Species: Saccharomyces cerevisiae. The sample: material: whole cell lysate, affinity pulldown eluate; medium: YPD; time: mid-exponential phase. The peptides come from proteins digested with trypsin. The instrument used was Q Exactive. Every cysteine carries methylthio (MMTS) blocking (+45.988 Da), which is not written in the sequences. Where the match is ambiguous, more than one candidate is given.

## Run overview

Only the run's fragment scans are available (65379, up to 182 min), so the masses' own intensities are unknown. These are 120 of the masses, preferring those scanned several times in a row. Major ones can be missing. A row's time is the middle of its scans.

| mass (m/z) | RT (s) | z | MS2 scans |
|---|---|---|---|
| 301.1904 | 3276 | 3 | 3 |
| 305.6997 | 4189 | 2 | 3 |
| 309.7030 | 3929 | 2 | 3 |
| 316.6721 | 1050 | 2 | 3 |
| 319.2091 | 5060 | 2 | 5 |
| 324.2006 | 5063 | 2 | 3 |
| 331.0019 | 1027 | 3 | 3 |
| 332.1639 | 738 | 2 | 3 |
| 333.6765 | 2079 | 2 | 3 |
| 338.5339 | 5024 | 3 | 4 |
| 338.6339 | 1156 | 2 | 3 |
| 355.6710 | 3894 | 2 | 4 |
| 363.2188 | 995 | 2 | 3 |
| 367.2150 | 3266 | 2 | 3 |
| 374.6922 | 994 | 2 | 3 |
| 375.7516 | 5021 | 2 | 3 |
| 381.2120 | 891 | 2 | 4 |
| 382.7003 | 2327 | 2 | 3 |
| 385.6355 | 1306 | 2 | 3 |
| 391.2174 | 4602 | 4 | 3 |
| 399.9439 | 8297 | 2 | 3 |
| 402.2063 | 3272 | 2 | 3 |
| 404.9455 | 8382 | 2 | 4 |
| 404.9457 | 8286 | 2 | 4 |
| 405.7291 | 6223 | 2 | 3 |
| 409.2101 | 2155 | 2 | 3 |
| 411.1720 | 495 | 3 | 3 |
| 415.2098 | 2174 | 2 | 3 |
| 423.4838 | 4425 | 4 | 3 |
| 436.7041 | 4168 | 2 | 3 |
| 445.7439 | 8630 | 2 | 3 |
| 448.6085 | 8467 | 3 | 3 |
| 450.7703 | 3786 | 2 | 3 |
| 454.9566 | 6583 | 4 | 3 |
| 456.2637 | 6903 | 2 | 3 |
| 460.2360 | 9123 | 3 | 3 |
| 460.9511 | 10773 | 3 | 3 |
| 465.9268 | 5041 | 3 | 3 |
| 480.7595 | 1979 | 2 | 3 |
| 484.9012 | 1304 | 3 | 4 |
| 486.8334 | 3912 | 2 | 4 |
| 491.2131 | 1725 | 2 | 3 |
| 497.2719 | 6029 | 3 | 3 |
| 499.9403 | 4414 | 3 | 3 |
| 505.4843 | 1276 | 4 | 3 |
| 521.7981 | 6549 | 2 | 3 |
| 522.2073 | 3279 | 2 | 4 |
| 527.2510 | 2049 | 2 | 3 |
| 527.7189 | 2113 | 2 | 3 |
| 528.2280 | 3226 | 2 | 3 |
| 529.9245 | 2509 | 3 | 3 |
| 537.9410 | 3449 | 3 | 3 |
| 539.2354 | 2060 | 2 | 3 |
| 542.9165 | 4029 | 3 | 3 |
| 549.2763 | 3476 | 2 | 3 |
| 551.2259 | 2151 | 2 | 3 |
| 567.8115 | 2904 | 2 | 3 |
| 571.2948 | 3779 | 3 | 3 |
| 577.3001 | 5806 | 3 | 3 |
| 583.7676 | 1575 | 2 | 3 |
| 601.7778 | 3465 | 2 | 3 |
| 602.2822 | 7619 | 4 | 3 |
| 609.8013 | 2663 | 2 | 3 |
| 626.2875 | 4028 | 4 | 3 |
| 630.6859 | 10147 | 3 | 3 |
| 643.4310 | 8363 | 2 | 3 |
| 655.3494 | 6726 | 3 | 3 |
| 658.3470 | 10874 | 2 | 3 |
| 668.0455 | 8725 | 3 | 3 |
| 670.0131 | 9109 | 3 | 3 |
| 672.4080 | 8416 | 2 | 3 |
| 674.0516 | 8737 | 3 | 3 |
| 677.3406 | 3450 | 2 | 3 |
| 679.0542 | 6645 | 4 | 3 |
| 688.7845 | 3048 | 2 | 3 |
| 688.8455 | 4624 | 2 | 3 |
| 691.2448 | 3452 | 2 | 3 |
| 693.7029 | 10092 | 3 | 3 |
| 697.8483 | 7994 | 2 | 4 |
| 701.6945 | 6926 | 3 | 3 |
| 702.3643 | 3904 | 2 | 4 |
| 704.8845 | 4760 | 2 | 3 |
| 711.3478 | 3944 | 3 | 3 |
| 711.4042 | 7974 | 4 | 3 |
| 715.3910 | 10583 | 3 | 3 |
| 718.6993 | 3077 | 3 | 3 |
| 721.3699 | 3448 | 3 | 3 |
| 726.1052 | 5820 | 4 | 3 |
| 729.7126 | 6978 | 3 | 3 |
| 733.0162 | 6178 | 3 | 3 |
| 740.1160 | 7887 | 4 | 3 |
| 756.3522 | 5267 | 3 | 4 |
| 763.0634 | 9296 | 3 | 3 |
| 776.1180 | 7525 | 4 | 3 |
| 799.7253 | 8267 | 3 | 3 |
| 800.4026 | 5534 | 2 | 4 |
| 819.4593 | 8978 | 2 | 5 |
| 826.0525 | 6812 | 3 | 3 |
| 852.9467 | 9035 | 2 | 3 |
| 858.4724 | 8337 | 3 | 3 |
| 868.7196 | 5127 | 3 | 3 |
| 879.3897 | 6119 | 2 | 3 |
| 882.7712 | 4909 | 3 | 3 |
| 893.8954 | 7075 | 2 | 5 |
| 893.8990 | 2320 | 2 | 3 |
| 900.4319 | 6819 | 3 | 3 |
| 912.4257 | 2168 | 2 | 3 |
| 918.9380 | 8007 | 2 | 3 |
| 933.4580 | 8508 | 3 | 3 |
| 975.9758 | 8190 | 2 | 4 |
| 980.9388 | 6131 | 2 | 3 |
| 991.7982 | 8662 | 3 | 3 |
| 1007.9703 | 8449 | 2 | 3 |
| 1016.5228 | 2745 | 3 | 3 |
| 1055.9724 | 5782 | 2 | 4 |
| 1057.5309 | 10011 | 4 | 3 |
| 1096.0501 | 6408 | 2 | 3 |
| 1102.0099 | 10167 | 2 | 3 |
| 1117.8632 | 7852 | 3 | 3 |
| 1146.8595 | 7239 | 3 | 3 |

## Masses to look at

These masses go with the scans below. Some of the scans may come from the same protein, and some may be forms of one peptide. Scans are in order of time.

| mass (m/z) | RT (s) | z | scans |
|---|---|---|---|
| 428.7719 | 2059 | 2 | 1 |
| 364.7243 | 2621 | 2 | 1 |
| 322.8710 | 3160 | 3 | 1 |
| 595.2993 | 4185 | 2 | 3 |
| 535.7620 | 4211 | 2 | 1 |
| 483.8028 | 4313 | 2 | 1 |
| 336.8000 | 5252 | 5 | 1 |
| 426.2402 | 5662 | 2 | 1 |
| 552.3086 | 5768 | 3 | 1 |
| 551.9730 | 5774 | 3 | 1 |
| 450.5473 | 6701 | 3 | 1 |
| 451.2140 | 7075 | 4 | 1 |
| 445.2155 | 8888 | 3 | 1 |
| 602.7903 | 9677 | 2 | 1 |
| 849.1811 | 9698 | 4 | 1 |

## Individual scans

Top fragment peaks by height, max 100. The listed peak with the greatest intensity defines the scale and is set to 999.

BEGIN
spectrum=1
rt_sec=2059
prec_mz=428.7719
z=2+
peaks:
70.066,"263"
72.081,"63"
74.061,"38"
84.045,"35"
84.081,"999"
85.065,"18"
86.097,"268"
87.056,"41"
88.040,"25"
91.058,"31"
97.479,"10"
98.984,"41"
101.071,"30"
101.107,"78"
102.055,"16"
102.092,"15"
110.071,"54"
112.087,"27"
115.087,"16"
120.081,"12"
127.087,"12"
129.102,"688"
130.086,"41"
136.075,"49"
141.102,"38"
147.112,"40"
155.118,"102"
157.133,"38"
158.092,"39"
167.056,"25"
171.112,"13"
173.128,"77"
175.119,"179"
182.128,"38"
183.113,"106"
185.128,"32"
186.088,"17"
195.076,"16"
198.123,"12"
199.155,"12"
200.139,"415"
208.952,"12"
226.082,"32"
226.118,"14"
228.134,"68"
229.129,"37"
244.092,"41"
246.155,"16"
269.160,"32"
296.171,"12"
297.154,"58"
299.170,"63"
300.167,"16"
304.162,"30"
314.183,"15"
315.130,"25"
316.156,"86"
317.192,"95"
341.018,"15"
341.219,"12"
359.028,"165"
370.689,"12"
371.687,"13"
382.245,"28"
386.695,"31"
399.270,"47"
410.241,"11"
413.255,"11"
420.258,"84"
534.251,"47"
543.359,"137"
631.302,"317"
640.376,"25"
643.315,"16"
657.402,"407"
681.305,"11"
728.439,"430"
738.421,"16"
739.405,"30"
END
Best candidate: KANIIAAR (99%)
Peak assignments: 84.081 is imm. K-NH3 | 86.097 is imm. L/I | 87.056 is imm. N | 101.107 is a1 | 112.087 is imm. R-NH3 | 158.092 is y1-NH3 | 175.119 is y1 | 182.128 is b2-H2O | 183.113 is b2-NH3 | 200.139 is b2 | 229.129 is y2-NH3 | 246.155 is y2 | 296.171 is b3-H2O | 297.154 is b3-NH3 | 299.170 is int(ANI) | 300.167 is y3-NH3 | 314.183 is b3 | 317.192 is y3 | 341.219 is int(NII) | 410.241 is b4-NH3 | 420.258 is precursor-NH3(2+) | 543.359 is y5 | 640.376 is y6-NH3 | 657.402 is y6 | 728.439 is y7

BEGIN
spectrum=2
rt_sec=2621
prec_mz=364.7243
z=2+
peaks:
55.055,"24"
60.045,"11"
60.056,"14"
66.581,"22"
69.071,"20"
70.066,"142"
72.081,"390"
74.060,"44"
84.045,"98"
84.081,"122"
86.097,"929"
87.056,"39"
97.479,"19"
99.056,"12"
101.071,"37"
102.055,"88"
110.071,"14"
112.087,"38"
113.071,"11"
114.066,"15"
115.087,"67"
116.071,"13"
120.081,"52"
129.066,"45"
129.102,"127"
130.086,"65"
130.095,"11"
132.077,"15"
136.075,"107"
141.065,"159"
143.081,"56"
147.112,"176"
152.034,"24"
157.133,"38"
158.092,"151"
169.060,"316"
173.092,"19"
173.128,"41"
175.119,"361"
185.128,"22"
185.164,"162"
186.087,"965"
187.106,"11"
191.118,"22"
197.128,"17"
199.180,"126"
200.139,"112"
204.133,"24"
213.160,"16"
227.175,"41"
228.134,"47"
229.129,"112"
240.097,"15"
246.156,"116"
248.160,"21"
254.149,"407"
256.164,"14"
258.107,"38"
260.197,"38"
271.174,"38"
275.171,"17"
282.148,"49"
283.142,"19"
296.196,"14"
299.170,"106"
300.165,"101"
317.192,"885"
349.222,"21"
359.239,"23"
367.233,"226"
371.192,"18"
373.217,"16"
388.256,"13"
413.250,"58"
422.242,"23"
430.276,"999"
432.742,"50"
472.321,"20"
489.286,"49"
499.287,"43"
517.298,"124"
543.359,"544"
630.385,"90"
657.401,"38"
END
Against scan 1, the neutral mass is about 128.10 Da lighter. The peaks in common include scan 1's y1, y2, y3, y5 and y6. Moved by the same mass: that scan's b3 to 186.087 (b2 here).
Best candidate: ANIIAAR (99%)
Peak assignments: 86.097 is imm. L/I | 87.056 is imm. N | 112.087 is imm. R-NH3 | 115.087 is int(AA-CO) | 143.081 is int(AA) | 157.133 is int(IA-CO) | 158.092 is a2 | 169.060 is b2-NH3 | 175.119 is y1 | 185.128 is int(IA) | 186.087 is b2 | 199.180 is int(II-CO) | 200.139 is int(NI-CO) | 227.175 is int(II) | 228.134 is int(NI) | 229.129 is y2-NH3 | 246.156 is y2 | 256.164 is int(IAA) | 271.174 is a3 | 299.170 is b3 | 300.165 is y3-NH3 | 317.192 is y3 | 413.250 is y4-NH3 | 430.276 is y4 | 543.359 is y5 | 657.401 is y6

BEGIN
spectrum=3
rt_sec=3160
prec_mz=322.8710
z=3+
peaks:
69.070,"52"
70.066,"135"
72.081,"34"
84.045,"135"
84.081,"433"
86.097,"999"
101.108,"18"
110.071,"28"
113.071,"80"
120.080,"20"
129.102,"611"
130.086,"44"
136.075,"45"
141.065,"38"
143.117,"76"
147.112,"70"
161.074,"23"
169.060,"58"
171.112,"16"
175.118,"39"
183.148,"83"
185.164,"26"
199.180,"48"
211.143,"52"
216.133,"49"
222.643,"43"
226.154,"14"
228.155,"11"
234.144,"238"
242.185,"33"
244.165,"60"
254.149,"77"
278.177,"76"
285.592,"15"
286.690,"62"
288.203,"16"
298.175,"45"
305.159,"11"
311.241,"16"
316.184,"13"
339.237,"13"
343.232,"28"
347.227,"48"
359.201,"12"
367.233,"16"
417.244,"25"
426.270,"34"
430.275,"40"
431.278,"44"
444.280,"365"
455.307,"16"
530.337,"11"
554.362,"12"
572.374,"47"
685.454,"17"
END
Best candidate: KYSIKISK (90%)
Peak assignments: 84.081 is imm. K-NH3 | 86.097 is imm. L/I | 101.108 is a1 | 129.102 is y1-H2O | 130.086 is y1-NH3 | 136.075 is imm. Y | 147.112 is y1 | 216.133 is y2-H2O | 234.144 is y2 | 347.227 is y3 | 367.233 is b6(2+)

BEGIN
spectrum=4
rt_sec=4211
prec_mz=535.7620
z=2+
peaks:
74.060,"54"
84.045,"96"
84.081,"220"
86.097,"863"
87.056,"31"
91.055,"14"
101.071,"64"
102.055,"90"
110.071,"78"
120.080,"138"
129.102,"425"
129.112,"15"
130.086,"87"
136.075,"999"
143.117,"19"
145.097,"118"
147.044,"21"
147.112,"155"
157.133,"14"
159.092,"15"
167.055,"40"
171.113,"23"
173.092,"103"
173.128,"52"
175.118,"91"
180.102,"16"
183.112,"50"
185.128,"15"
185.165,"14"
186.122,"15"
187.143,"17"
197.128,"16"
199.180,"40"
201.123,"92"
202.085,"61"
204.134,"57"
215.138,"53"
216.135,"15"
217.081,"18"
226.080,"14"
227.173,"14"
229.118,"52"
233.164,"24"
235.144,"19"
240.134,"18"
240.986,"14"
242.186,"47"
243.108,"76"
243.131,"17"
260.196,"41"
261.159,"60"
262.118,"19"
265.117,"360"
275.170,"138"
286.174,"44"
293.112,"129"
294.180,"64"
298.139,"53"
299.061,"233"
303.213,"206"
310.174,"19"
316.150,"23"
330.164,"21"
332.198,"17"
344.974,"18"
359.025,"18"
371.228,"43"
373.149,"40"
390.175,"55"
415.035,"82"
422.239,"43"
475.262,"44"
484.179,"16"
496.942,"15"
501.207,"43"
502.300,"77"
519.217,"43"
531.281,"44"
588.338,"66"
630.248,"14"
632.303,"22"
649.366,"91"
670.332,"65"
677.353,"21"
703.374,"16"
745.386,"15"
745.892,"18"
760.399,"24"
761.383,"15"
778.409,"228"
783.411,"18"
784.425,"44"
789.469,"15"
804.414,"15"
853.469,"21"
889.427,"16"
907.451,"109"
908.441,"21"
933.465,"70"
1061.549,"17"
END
Best candidate: YEEFNQLK (99%)
Peak assignments: 84.045 is imm. E-H2O | 84.081 is imm. K-NH3 | 86.097 is imm. L/I | 87.056 is imm. N | 101.071 is imm. Q | 102.055 is imm. E | 120.080 is imm. F | 129.102 is y1-H2O | 130.086 is y1-NH3 | 136.075 is imm. Y | 147.112 is y1 | 242.186 is y2-H2O | 243.108 is int(NQ) | 260.196 is y2 | 262.118 is int(FN) | 265.117 is a2 | 293.112 is b2 | 371.228 is y3-NH3 | 390.175 is int(FNQ) | 502.300 is y4 | 519.217 is int(EFNQ) | 649.366 is y5 | 760.399 is y6-H2O | 761.383 is y6-NH3 | 778.409 is y6 | 907.451 is y7

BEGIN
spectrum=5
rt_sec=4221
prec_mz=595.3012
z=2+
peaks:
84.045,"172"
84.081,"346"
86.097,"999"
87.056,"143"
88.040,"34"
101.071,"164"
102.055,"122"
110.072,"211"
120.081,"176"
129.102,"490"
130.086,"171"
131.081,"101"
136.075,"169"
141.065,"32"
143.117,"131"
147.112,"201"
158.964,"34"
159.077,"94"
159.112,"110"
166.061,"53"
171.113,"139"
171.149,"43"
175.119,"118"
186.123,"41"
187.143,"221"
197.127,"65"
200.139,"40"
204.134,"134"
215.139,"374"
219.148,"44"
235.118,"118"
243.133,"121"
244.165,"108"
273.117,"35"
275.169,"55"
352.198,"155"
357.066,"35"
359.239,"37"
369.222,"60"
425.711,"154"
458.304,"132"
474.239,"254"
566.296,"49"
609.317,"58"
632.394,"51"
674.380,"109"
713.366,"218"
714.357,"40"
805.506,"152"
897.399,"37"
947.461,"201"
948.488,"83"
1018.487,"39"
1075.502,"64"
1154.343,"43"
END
Best candidate: EIPHFYQAGK (99%)
Peak assignments: 84.045 is imm. E-H2O | 84.081 is imm. K-NH3 | 86.097 is imm. L/I | 101.071 is imm. Q | 102.055 is a1 | 110.072 is imm. H | 120.081 is imm. F | 129.102 is y1-H2O | 130.086 is y1-NH3 | 136.075 is imm. Y | 147.112 is y1 | 186.123 is y2-H2O | 204.134 is y2 | 215.139 is a2 | 235.118 is int(PH) | 243.133 is b2 | 275.169 is y3 | 425.711 is y7(2+) | 474.239 is y8(2+) | 566.296 is y5 | 713.366 is y6 | 947.461 is y8

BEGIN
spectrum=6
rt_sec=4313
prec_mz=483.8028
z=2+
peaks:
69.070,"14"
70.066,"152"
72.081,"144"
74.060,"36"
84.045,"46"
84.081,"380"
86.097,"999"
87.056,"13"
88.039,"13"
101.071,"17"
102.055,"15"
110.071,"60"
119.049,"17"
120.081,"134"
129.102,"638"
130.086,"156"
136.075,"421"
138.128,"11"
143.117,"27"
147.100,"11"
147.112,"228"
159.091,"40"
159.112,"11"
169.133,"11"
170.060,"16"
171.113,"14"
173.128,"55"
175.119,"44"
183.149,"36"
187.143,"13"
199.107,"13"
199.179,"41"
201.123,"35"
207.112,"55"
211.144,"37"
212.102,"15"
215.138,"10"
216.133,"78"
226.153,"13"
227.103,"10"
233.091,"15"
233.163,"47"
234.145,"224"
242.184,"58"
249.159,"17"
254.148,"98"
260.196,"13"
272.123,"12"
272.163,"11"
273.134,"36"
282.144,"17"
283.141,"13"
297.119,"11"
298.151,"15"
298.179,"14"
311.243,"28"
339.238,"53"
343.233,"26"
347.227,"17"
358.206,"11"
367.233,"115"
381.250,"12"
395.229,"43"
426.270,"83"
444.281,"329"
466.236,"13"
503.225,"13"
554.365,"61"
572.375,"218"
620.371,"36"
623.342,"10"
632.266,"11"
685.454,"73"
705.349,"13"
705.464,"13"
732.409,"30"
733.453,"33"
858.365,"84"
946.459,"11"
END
Same neutral mass as scan 3, at another charge, but 19 min later. Recurring here: that scan's b6(2+), y1, y2 and y3.
Best candidate: KYSIKISK (75%)
Peak assignments: 84.081 is imm. K-NH3 | 86.097 is imm. L/I | 129.102 is y1-H2O | 130.086 is y1-NH3 | 136.075 is imm. Y | 147.112 is y1 | 216.133 is y2-H2O | 234.145 is y2 | 347.227 is y3 | 367.233 is b6(2+) | 620.371 is b5 | 705.464 is a6 | 733.453 is b6

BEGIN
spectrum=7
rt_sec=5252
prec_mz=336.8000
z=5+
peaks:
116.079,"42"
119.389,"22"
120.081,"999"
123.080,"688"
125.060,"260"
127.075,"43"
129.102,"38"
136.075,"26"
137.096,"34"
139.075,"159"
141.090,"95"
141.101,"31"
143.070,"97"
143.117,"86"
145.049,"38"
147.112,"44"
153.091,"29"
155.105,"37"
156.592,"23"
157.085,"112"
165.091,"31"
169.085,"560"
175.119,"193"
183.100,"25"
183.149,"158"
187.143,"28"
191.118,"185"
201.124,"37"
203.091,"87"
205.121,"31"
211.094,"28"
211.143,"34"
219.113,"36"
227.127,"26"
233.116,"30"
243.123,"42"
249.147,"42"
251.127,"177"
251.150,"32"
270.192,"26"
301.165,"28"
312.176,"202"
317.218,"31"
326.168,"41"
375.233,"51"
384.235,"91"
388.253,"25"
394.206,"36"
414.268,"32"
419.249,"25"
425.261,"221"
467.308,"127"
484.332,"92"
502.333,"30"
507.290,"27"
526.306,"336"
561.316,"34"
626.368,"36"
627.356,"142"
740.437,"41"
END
Best candidate: no peptide assigned

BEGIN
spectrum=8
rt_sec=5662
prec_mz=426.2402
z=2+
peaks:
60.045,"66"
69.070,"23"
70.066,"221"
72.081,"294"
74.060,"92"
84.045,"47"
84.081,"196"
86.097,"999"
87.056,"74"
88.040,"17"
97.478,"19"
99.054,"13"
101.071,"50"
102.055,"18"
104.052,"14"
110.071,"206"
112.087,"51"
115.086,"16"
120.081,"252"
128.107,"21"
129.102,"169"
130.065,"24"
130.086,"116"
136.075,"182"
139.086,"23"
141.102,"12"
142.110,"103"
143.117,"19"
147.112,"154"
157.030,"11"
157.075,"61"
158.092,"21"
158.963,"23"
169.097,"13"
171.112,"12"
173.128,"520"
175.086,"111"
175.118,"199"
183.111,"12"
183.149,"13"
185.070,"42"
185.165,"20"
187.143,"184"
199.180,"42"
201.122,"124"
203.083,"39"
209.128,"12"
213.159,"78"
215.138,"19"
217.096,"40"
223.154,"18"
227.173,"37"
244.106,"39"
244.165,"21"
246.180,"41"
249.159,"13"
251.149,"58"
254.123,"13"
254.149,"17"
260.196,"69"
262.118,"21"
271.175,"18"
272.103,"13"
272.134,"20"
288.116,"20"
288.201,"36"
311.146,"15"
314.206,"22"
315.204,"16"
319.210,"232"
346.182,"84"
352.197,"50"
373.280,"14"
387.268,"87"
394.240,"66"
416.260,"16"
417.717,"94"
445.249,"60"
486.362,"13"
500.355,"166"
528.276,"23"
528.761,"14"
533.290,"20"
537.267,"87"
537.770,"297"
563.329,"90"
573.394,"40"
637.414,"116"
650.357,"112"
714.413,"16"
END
Best candidate: M[Oxidation]MSLLIK (65%); or MM[Oxidation]SLLIK (35%)
Same sequence; the site is what is uncertain.
Peak assignments for the first candidate: 60.045 is imm. S | 84.081 is imm. K-NH3 | 86.097 is imm. L/I | 104.052 is imm. M | 129.102 is y1-H2O | 130.086 is y1-NH3 | 147.112 is y1 | 260.196 is y2 | 373.280 is y3 | 394.240 is precursor-CH4SO(2+) | 486.362 is y4 | 573.394 is y5

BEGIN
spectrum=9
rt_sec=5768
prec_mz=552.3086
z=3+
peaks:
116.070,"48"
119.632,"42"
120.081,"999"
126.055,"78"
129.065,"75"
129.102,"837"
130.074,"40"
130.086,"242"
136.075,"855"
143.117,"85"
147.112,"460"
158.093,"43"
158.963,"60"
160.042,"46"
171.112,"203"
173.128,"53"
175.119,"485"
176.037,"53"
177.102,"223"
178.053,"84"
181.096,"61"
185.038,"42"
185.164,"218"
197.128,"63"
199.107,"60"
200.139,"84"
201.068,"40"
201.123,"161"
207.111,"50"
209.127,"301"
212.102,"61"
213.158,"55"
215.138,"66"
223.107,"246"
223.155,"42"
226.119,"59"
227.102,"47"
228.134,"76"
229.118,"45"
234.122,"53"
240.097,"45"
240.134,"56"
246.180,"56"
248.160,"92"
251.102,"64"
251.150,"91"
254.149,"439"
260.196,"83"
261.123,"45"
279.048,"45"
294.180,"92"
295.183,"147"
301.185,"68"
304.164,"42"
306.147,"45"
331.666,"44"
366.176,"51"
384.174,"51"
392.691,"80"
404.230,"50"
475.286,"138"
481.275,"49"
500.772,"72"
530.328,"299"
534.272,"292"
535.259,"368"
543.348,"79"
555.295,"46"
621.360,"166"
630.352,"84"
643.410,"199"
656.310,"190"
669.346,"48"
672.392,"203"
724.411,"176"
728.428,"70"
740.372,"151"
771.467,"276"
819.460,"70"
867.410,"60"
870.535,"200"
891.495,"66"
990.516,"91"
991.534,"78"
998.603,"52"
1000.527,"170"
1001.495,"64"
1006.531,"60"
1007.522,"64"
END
Best candidate: KENFHQVQILLER picked at isotope +1 (99%)
Peak assignments: 120.081 is imm. F | 158.093 is y1-NH3 | 175.119 is y1 | 209.127 is y3(2+) | 240.134 is b2-H2O | 304.164 is y2 | 384.174 is b6-NH3(2+) | 392.691 is b6(2+) | 530.328 is y4 | 643.410 is y5 | 656.310 is b5 | 771.467 is y6 | 870.535 is y7 | 998.603 is y8

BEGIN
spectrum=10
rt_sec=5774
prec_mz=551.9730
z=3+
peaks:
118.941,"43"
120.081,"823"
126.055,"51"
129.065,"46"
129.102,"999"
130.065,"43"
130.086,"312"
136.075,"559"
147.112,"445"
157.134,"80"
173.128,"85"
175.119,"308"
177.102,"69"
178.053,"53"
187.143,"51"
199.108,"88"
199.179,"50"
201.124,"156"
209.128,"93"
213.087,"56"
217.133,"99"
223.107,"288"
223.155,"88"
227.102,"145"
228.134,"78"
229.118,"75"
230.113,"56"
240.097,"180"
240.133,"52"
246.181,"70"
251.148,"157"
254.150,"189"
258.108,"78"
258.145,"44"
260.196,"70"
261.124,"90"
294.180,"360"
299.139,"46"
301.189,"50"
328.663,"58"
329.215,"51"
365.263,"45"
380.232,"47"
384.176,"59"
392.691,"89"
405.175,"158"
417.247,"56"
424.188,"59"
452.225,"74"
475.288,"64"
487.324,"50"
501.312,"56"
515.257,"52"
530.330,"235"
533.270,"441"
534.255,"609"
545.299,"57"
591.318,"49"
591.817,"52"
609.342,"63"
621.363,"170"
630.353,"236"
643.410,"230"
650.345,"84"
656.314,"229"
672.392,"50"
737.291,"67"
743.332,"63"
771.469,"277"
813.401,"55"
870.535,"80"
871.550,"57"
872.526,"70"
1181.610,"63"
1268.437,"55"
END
Best candidate: KENFHQVQILLER (99%)
Peak assignments: 120.081 is imm. F | 175.119 is y1 | 209.128 is y3(2+) | 240.133 is b2-H2O | 258.145 is b2 | 328.663 is b5(2+) | 384.176 is b6-NH3(2+) | 392.691 is b6(2+) | 417.247 is y3 | 530.330 is y4 | 643.410 is y5 | 656.314 is b5 | 771.469 is y6 | 870.535 is y7

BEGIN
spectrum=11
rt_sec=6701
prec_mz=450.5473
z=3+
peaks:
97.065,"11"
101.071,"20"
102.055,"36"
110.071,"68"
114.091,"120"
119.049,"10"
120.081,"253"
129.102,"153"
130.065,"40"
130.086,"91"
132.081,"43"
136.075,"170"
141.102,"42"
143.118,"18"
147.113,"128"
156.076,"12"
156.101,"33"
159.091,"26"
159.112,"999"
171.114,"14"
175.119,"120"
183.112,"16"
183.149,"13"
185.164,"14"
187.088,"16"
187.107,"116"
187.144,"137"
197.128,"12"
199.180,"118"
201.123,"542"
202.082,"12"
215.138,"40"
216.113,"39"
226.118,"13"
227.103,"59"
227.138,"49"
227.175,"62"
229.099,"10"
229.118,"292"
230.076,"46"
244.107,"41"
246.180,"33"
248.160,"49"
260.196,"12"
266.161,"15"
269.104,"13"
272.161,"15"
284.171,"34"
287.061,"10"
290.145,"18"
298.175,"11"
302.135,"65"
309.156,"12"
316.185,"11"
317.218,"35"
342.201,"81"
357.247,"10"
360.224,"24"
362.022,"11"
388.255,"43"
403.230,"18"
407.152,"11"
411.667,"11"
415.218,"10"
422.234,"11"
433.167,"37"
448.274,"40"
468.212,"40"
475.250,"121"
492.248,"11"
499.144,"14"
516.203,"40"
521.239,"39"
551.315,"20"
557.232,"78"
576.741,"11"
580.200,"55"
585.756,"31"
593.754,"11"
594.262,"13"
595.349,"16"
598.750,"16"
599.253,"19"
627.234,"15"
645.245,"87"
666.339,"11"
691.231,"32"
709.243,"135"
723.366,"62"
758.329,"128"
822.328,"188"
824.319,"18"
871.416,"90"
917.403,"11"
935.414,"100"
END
Best candidate: SVDILLEM[Oxidation]CHK (99%)
Peak assignments: 102.055 is imm. E | 110.071 is imm. H | 129.102 is y1-H2O | 130.086 is y1-NH3 | 147.113 is y1 | 159.112 is a2 | 187.107 is b2 | 266.161 is y2-H2O | 284.171 is y2 | 302.135 is b3 | 342.201 is int(DIL) | 411.667 is y6(2+) | 415.218 is b4 | 433.167 is y3 | 468.212 is y7(2+) | 516.203 is y4-CH4SO | 580.200 is y4 | 645.245 is y5-CH4SO | 691.231 is y5-H2O | 709.243 is y5 | 758.329 is y6-CH4SO | 822.328 is y6 | 871.416 is y7-CH4SO | 917.403 is y7-H2O | 935.414 is y7

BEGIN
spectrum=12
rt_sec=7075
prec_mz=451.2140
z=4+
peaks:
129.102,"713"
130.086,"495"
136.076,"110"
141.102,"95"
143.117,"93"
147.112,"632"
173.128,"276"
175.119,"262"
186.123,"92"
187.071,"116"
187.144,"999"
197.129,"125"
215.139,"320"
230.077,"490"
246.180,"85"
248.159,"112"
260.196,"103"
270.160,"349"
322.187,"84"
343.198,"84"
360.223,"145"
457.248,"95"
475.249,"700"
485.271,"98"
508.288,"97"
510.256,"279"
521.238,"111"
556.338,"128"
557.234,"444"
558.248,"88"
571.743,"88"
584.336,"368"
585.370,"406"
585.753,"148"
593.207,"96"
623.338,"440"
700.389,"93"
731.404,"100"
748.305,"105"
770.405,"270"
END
Best candidate: not identified
Some peaks fit a peptide that may have been co-isolated: KLGGEVFIDFTK [z=3] - 147.112 is y1 | 248.159 is y2 | 485.271 is b5 | 510.256 is y4 | 584.336 is b6 | 623.338 is y5 | 731.404 is b7 | 770.405 is y6

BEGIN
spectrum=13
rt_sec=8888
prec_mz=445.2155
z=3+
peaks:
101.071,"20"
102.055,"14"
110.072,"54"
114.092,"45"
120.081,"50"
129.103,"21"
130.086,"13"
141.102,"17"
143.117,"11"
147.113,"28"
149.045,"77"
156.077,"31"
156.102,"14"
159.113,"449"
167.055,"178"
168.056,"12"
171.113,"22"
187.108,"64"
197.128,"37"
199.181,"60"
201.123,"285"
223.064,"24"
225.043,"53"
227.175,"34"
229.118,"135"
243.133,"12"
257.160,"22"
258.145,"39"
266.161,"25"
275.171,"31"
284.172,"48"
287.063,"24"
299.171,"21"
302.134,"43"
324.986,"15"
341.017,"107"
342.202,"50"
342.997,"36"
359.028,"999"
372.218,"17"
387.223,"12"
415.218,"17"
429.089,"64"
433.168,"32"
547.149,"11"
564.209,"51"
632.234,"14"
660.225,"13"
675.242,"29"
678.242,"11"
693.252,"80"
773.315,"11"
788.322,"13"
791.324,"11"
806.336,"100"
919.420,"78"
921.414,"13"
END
Relative to scan 11, the neutral mass is about 16.00 Da lighter. The peaks in common include that scan's b2, b3, b4, y1, y2 and y3. Shifted by that mass: scan 11's y4 to 564.209, y5 to 693.252, y6 to 806.336, y7 to 919.420.
Best candidate: SVDILLEMCHK (99%)
Peak assignments: 102.055 is imm. E | 110.072 is imm. H | 129.103 is y1-H2O | 130.086 is y1-NH3 | 147.113 is y1 | 159.113 is a2 | 187.108 is b2 | 266.161 is y2-H2O | 284.172 is y2 | 302.134 is b3 | 342.202 is int(DIL) | 387.223 is a4 | 415.218 is b4 | 433.168 is y3 | 547.149 is int(EMCH) | 564.209 is y4 | 675.242 is y5-H2O | 693.252 is y5 | 788.322 is y6-H2O | 806.336 is y6 | 919.420 is y7

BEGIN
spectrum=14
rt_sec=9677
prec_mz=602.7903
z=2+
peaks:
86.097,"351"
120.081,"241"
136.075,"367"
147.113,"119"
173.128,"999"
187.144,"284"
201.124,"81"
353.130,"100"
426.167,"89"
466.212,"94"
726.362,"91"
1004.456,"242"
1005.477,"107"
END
Best candidate: SIYDFILGCK (99%)
Peak assignments: 86.097 is imm. L/I | 120.081 is imm. F | 136.075 is imm. Y | 147.113 is y1 | 173.128 is a2 | 201.124 is b2 | 353.130 is y3 | 426.167 is int(YDF) | 466.212 is y4 | 726.362 is y6 | 1004.456 is y8

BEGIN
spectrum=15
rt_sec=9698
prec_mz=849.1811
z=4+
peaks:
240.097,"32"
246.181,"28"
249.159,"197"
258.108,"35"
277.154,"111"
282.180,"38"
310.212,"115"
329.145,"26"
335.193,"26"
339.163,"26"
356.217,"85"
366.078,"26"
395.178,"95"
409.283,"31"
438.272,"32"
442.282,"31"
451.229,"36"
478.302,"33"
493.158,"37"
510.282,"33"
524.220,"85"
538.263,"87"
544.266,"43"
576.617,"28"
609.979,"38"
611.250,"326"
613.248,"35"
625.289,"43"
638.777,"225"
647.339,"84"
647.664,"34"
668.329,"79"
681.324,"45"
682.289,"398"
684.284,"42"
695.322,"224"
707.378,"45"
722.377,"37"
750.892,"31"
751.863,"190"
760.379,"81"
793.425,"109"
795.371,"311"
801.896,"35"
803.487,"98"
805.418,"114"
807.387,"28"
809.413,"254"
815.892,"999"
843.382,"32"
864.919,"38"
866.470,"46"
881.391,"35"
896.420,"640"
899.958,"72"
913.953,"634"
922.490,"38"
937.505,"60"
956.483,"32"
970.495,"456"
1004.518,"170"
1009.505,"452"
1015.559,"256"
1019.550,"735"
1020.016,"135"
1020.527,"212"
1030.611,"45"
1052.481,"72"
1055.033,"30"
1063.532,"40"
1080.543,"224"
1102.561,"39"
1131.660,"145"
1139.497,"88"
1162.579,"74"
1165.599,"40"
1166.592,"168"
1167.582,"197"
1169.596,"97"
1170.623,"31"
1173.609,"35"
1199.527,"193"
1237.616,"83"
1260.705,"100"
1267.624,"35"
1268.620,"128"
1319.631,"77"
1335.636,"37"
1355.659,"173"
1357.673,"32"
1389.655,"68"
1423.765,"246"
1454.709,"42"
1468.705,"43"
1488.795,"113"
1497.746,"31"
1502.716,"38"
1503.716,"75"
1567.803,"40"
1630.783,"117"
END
Best candidate: RSGTTNTYEEHILQPVLVSTSAITLASECVK (99%)
Peak assignments: 246.181 is y2 | 310.212 is int(PVL) | 366.078 is int(SEC) | 395.178 is y3 | 409.283 is int(PVLV) | 438.272 is int(LQPV) | 524.220 is y4 | 544.266 is b14(3+) | 576.617 is b15(3+) | 611.250 is y5 | 638.777 is b11(2+) | 647.339 is b17(3+) | 682.289 is y6 | 695.322 is b12(2+) | 751.863 is b13(2+) | 795.371 is y7 | 807.387 is b14-NH3(2+) | 815.892 is b14(2+) | 896.420 is y8 | 913.953 is b16(2+) | 970.495 is b17(2+) | 1009.505 is y9 | 1020.016 is b18(2+) | 1055.033 is b19-NH3(2+) | 1063.532 is b19(2+) | 1080.543 is y10 | 1139.497 is b10 | 1167.582 is y11 | 1268.620 is y12 | 1355.659 is y13 | 1389.655 is b12 | 1454.709 is y14 | 1502.716 is b13 | 1567.803 is y15 | 1630.783 is b14
Another precursor seems to contribute: LIEFGFTDEM[Oxidation]IAM[Oxidation]PISALSGGWK [z=3] - 356.217 is b3 | 707.378 is b6 | 805.418 is y8 | 1015.559 is y10 | 1199.527 is b10

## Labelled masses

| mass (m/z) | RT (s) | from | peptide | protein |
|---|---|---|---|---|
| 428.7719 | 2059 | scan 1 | KANIIAAR | CCT4 |
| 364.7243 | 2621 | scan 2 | ANIIAAR | CCT4 |
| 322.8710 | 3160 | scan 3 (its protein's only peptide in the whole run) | KYSIKISK | Uncharacterized protein (A6ZSM5) (rests on one peptide) |
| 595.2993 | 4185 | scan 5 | EIPHFYQAGK | SEC8 |
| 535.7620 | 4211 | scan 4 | YEEFNQLK | SEC8 |
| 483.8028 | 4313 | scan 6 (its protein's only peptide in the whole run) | KYSIKISK (uncertain) | Uncharacterized protein (A6ZSM5), if the peptide is right (rests on one peptide) |
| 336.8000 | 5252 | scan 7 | unlabelled | - |
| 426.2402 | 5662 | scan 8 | M[Oxidation]MSLLIK (site uncertain) | SLM4 |
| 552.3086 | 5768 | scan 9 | KENFHQVQILLER picked at isotope +1 | SEC8 |
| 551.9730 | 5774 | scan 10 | KENFHQVQILLER | SEC8 |
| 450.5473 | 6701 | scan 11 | SVDILLEM[Oxidation]CHK | CCT4 |
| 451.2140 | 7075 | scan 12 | unlabelled | - |
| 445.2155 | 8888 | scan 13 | SVDILLEMCHK | CCT4 |
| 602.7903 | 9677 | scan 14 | SIYDFILGCK | CDC24 |
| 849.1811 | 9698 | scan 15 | RSGTTNTYEEHILQPVLVSTSAITLASECVK | CCT4 |

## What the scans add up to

- Scans 1, 2, 11, 13 and 15: 4 peptides of T-complex protein 1 subunit delta (CCT4, P39078). These scans cover residues 22-29, 131-141 and 486-516 of its 528 residues.
- Scans 4, 5, 9 and 10: 3 peptides of Exocyst complex component SEC8 (SEC8, P32855). These scans cover residues 75-82, 178-190 and 724-733 of its 1065 residues.